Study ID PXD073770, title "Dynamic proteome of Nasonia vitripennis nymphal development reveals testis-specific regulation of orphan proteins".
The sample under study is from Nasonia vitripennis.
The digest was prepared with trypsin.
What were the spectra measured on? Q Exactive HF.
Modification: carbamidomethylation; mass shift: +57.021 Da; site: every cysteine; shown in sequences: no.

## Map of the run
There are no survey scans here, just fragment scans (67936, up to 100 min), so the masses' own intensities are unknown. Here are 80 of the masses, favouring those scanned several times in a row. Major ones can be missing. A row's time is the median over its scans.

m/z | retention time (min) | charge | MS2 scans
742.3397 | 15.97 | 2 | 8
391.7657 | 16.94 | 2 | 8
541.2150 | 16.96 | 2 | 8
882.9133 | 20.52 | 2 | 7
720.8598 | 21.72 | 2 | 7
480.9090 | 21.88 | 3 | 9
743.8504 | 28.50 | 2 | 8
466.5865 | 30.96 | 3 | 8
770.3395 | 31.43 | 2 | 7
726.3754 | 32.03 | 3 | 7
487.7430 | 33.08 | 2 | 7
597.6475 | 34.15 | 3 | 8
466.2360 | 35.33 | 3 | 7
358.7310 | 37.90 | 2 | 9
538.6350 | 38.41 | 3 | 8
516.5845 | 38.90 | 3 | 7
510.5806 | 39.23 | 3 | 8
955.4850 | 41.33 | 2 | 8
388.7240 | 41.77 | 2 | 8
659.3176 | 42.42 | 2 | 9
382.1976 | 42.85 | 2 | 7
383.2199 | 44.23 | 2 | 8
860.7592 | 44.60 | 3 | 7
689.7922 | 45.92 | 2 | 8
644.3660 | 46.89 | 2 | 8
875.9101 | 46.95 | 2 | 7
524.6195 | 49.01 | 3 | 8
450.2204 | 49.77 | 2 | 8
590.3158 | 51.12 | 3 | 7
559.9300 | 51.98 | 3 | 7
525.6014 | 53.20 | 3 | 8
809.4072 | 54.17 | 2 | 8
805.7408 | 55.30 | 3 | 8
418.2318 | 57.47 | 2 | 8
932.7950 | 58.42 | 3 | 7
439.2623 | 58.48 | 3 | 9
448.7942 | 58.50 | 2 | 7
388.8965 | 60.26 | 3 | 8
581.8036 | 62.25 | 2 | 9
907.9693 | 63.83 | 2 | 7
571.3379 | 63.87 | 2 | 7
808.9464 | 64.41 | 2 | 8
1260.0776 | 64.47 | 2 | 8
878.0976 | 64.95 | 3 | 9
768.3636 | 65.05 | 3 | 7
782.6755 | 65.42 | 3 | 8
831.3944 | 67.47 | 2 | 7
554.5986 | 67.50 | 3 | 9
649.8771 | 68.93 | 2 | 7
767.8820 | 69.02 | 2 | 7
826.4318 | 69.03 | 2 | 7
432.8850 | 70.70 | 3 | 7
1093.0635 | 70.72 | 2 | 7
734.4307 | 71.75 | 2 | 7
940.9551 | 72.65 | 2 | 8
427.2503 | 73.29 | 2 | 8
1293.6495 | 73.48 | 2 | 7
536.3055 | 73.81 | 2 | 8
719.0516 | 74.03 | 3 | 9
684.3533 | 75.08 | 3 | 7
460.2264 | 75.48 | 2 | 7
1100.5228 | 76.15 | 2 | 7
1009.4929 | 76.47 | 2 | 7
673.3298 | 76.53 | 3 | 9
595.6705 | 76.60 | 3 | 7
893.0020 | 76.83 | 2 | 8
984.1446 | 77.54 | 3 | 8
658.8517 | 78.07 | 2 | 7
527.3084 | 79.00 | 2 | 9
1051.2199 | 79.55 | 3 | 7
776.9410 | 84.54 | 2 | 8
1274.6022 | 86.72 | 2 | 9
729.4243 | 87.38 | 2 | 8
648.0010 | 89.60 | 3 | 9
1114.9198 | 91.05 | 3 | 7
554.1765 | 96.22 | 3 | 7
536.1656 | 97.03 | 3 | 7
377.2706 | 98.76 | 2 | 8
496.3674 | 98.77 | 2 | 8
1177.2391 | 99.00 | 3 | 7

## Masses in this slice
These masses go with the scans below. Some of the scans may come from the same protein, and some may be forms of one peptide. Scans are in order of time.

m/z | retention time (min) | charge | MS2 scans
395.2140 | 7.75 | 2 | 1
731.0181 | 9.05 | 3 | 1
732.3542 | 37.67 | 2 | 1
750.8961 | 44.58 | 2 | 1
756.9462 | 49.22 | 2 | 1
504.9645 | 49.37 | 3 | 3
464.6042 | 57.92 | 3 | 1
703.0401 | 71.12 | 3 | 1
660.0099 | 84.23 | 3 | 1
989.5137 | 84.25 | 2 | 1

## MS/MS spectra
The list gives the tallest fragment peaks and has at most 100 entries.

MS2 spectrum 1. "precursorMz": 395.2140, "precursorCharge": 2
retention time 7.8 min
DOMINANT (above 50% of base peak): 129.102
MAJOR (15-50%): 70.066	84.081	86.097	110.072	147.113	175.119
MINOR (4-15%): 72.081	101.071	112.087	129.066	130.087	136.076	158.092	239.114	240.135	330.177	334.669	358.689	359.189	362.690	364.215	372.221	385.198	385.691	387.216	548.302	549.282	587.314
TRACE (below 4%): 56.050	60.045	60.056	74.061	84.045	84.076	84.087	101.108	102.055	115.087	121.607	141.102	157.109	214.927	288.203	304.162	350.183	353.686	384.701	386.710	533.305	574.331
Peak labels: -
Putative IDs: unidentified

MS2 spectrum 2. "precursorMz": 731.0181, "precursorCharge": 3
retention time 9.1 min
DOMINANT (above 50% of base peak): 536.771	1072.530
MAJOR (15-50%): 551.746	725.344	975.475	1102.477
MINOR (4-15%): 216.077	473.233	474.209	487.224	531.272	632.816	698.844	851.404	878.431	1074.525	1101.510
Peak labels:
y8: 878.431
y9 +P: 975.475
y10 +P: 1072.530
y10^2+: 536.771
b6: 725.344
b4-NH3: 474.209
b8-NH3^2+: 487.224
b9-NH3: 1102.477
b9-NH3^2+: 551.746
Putative IDs:
- QPQHPHQHEPPSSQSSQVR 60%

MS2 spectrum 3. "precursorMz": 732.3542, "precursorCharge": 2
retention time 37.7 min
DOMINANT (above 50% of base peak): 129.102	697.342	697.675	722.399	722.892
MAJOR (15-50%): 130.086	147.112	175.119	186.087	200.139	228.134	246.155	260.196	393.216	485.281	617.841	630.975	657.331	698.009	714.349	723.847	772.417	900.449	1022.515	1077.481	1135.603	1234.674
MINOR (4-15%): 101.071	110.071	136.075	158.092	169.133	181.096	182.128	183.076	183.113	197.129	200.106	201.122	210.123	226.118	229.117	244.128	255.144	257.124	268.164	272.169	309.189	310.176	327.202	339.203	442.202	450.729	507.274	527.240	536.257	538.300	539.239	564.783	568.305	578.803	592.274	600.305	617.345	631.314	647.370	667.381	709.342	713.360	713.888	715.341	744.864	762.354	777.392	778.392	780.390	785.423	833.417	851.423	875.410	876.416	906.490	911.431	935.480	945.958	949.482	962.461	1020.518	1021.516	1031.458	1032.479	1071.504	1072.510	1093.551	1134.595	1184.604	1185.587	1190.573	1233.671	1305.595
Peak labels:
y1 +K: 147.112
y7: 772.417
y8 +Y: 935.480
y9 +S: 1022.515
y10 +A: 1093.551
b2 +AN: 186.087
b3 +A: 257.124
b5 +NA: 442.202
y1-H2O: 129.102
y1-NH3: 130.086
y11-NH3: 1190.573
a2: 158.092
p-NH3^2+: 723.847
imm. Y: 136.075
Putative IDs:
- ANANASYPNSLDVK 90%

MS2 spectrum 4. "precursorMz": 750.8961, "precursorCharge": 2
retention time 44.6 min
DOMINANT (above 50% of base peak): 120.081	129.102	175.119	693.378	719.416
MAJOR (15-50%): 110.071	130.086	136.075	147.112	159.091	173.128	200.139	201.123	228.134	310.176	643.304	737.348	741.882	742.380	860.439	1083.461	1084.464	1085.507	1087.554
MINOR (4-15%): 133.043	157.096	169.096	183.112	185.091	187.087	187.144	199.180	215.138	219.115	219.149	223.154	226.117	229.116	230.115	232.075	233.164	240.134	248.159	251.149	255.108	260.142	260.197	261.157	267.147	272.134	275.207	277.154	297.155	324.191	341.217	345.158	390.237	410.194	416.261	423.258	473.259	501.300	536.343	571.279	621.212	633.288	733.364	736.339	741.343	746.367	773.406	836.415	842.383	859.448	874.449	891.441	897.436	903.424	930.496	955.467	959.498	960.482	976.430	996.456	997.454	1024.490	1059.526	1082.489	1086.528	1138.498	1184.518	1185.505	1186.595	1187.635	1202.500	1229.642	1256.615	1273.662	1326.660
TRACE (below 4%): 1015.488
Peak labels:
y1 +R: 175.119
y3 +LQ: 416.261
y7: 746.367
y8 +L: 859.448
y9 +A: 930.496
y10 +E: 1059.526
y12 +GI: 1229.642
y13^2+ +R: 693.378
b2 +DR: 272.134
b5 +GIE: 571.279
b11: 1085.507
b13 +LQ: 1326.660
b2-NH3: 255.108
p-H2O^2+: 741.882
p-NH3^2+: 742.380
Putative IDs:
- DRGIEALSGGELQR 90%

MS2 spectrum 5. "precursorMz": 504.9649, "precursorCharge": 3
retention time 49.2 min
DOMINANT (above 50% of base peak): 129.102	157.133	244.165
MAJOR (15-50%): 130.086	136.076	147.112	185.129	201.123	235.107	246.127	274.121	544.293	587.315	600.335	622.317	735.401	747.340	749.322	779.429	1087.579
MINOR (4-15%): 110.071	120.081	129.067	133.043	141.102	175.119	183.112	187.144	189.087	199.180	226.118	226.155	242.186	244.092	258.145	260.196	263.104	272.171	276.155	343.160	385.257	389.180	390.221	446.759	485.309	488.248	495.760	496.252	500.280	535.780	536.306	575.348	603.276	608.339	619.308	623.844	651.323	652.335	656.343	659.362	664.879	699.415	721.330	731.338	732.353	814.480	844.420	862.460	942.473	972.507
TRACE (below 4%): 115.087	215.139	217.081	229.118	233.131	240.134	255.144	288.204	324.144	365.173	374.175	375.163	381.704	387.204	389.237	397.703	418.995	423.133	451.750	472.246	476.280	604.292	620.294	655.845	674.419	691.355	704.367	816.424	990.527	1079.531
Peak labels:
y1 +K: 147.112
y2 +P: 244.165
y4 +QI: 485.309
y5 +D: 600.335
y7 +YV: 862.460
y8 +Q: 990.527
y8^2+: 495.760
y9 +P: 1087.579
y9^2+: 544.293
y10^2+ +K: 608.339
y11^2+ +I: 664.879
b2 +AL: 185.129
b7: 814.480
y1-H2O: 129.102
y1-NH3: 130.086
y2-H2O: 226.155
y8-H2O: 972.507
y9-NH3^2+: 535.780
a2: 157.133
internal VDQ: 343.160
internal PQY: 389.180
internal PQYV: 488.248
internal PQYVD: 603.276
internal PQYVDQ: 731.338
imm. Y: 136.076
Putative IDs:
- ALIKPQYVDQIPK 99%

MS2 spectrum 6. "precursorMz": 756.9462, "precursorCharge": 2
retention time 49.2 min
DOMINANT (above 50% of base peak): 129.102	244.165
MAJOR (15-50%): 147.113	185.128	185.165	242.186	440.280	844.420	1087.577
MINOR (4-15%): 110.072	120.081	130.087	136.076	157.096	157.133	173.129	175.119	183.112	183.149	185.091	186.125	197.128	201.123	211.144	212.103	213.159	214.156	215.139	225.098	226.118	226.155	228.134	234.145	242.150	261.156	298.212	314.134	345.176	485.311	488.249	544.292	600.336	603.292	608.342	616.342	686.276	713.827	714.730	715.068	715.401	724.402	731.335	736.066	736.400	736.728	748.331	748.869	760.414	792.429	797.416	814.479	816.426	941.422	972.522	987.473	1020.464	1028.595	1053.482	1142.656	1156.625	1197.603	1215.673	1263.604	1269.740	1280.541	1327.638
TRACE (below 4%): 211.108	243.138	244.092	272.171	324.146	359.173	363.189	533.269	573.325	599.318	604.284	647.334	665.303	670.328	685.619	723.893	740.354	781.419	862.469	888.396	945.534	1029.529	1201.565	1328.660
Same neutral mass as scan 5, at another charge and at about the same time. Recurring here: that scan's y1, y2, y4, y5, y7, y9, y9^2+ and y10^2+.
Peak labels:
y1 +K: 147.113
y2 +P: 244.165
y4 +QI: 485.311
y5 +D: 600.336
y7 +YV: 862.469
y9 +PQ: 1087.577
y9^2+: 544.292
y10 +K: 1215.673
y10^2+: 608.342
b2 +AL: 185.128
b3 +I: 298.212
b7: 814.479
b10 +VDQ: 1156.625
y1-H2O: 129.102
y1-NH3: 130.087
y2-H2O: 226.155
y8-H2O: 972.522
a2: 157.133
internal PQYV: 488.249
internal PQYVDQ: 731.335
imm. Y: 136.076
Putative IDs:
- ALIKPQYVDQIPK 99%

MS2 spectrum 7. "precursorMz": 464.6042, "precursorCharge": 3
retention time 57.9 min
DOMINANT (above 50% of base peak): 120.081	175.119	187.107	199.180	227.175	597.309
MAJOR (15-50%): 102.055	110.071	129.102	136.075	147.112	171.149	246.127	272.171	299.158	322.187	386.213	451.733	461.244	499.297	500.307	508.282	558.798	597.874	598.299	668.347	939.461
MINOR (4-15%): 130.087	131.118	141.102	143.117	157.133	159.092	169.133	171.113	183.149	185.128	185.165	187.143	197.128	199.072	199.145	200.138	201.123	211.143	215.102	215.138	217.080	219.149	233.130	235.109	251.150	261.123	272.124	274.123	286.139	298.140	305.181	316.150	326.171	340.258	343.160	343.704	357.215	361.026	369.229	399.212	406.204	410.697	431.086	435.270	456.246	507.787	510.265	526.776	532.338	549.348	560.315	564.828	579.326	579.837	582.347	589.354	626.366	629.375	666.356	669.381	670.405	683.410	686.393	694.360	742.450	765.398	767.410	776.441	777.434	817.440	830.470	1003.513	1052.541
Peak labels:
y1 +R: 175.119
y3 +SH: 399.212
y5 +PT: 597.309
y5^2+: 299.158
y6 +A: 668.347
y7 +V: 767.410
y9 +GD: 939.461
y10 +L: 1052.541
y10^2+: 526.776
b2 +LL: 227.175
b3 +I: 340.258
a2: 199.180
internal GDV: 272.124
internal LGD: 286.139
internal GDVA: 343.160
imm. H: 110.071
Putative IDs:
- LLILGDVAPTSHR 99%

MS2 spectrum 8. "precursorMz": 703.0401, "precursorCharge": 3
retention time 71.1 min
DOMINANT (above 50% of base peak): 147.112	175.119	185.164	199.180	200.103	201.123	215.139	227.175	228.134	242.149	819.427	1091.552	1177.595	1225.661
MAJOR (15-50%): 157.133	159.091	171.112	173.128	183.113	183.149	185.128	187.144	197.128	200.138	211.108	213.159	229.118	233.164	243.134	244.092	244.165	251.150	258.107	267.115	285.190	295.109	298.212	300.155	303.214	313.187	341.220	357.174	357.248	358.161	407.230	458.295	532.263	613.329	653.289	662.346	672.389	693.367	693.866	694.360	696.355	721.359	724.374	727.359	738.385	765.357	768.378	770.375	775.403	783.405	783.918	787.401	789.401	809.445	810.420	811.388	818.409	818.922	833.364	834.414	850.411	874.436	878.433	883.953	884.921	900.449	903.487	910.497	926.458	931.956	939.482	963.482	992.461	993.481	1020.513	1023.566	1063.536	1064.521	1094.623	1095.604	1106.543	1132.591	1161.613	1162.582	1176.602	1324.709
Peak labels:
y1 +K: 147.112
y3 +PL: 357.248
y4 +T: 458.295
y6 +VD: 672.389
y7 +H: 809.445
y8 +T: 910.497
y9 +L: 1023.566
y10 +A: 1094.623
y11 +M: 1225.661
y11^2+: 613.329
y12 +V: 1324.709
y14^2+ +QN: 783.918
y15^2+ +A: 819.427
y16^2+ +E: 883.953
b2 +VL: 213.159
b3 +Q: 341.220
b7: 783.405
y14-NH3^2+: 775.403
y15-H2O^2+: 810.420
y17-NH3^2+: 939.482
a2: 185.164
Putative IDs:
- VLQEAQNVMALTHVDTPLK 90%
Apparently also in the isolation window: AAGLAGIEQWPYK/2 at m/z 702.37, with b3 200.103, b4 313.187, y3 407.230, y5 721.359, y6 850.411, y8 1020.513, y9 1091.552

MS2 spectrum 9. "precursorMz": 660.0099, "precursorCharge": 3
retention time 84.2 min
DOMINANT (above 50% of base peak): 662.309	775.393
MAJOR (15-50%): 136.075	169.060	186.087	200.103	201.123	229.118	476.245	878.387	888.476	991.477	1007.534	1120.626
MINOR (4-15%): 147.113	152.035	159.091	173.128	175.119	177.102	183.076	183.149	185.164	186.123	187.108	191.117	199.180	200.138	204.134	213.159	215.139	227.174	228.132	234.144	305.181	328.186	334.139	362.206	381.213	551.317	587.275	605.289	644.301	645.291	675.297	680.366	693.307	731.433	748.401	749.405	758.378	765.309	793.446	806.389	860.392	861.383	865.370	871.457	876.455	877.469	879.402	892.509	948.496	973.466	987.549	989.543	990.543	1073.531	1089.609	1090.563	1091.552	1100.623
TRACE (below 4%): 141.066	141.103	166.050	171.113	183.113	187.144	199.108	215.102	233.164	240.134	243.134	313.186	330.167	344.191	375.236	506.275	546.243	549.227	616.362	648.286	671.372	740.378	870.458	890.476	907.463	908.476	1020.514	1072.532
Peak labels:
y1 +K: 147.113
y2 +G: 204.134
y3 +T: 305.181
y4 +G: 362.206
y5 +N: 476.245
y6 +E: 605.289
y7 +G: 662.309
y8 +L: 775.393
y9 +L: 888.476
y10 +V: 987.549
y11 +L: 1100.623
b2 +GQ: 186.087
b5 +FTD: 549.227
b7 +SE: 765.309
b8 +I: 878.387
b9 +L: 991.477
y2-H2O: 186.123
y2-NH3: 187.108
y4-H2O: 344.191
y6-H2O: 587.275
y7-H2O: 644.301
y9-H2O: 870.458
y9-NH3: 871.457
b2-NH3: 169.060
b9-H2O: 973.466
b10-H2O: 1072.532
internal LG: 171.113
internal LV-CO: 185.164
internal IL-CO: 199.180
internal LV: 213.159
internal EI-CO: 215.139
internal IL: 227.174
internal EI: 243.134
internal SEI: 330.167
Putative IDs:
- GQFTDSEILVLLGENGTGK 99%

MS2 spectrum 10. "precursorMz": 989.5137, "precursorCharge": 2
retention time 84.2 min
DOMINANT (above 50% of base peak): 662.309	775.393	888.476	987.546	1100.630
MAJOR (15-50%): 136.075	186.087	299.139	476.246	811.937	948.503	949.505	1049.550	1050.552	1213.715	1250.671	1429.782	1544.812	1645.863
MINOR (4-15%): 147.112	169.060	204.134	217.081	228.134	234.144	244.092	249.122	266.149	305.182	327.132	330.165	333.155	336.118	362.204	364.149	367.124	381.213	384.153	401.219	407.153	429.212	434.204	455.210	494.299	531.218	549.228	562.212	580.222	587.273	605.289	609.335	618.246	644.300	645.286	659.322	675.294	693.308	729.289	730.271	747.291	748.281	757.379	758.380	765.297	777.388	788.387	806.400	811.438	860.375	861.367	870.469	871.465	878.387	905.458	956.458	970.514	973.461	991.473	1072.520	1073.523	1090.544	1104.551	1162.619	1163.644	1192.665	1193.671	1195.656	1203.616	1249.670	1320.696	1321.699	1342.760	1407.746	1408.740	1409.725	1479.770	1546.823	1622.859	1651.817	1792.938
Same neutral mass as scan 9, at another charge and at about the same time. Shared peaks include scan 9's y4, y5, y6, y7, y8, y9, y10 and y11.
Peak labels:
y1 +K: 147.112
y2 +G: 204.134
y3 +T: 305.182
y4 +G: 362.204
y5 +N: 476.246
y6 +E: 605.289
y7 +G: 662.309
y8 +L: 775.393
y9 +L: 888.476
y10 +V: 987.546
y11 +L: 1100.630
y12 +I: 1213.715
y13 +E: 1342.760
y14 +S: 1429.782
y15 +D: 1544.812
y16 +T: 1645.863
y17 +F: 1792.938
b2 +GQ: 186.087
b3 +F: 333.155
b4 +T: 434.204
b5 +D: 549.228
b7 +SE: 765.297
b8 +I: 878.387
b9 +L: 991.473
b10 +V: 1090.544
b11 +L: 1203.616
y6-H2O: 587.273
y7-H2O: 644.300
y7-NH3: 645.286
y8-H2O: 757.379
y9-H2O: 870.469
y10-NH3: 970.514
b2-NH3: 169.060
b5-H2O: 531.218
b6-H2O: 618.246
b7-H2O: 747.291
b7-NH3: 748.281
b8-H2O: 860.375
b8-NH3: 861.367
b9-H2O: 973.461
b10-H2O: 1072.520
b10-NH3: 1073.523
internal TD: 217.081
internal EN: 244.092
internal FT: 249.122
internal SEI: 330.165
internal FTD: 364.149
Putative IDs:
- GQFTDSEILVLLGENGTGK 99%
Apparently also in the isolation window: YYGGESASITPLEDLFSK/2 at m/z 988.98, with y2 234.144, b2 327.132, y3 381.213, b3 384.153, y4 494.299, y8 948.503, y9 1049.550, y11 1249.670, y12 1320.696

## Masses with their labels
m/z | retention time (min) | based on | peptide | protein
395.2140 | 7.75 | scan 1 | unknown | -
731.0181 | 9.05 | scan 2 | QPQHPHQHEPPSSQSSQVR (uncertain) | Potassium channel domain-containing protein (A0A7M7H8V8), if the peptide is right
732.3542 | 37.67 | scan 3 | ANANASYPNSLDVK | Potassium channel domain-containing protein (A0A7M7H8V8)
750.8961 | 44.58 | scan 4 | DRGIEALSGGELQR | ATP-binding cassette sub-family E member 1 (A0A7M7H9Z0)
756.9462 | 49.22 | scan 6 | ALIKPQYVDQIPK | ATP-binding cassette sub-family E member 1 (A0A7M7H9Z0)
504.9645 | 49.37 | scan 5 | ALIKPQYVDQIPK | ATP-binding cassette sub-family E member 1 (A0A7M7H9Z0)
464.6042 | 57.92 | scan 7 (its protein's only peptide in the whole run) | LLILGDVAPTSHR | leucine--tRNA ligase (A0A7M7G6C5) (rests on one peptide)
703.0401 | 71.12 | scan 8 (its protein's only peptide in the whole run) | VLQEAQNVMALTHVDTPLK | Cell division cycle 5-like protein (A0A7M7G4T3) (rests on one peptide)
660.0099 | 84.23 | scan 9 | GQFTDSEILVLLGENGTGK | ATP-binding cassette sub-family E member 1 (A0A7M7H9Z0)
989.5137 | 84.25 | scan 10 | GQFTDSEILVLLGENGTGK | ATP-binding cassette sub-family E member 1 (A0A7M7H9Z0)

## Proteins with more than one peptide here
- Scans 4, 5, 6, 9 and 10: 3 peptides of ATP-binding cassette sub-family E member 1 (100124231, A0A7M7H9Z0). These scans cover residues 174-186, 219-232 and 375-393 of its 608 residues.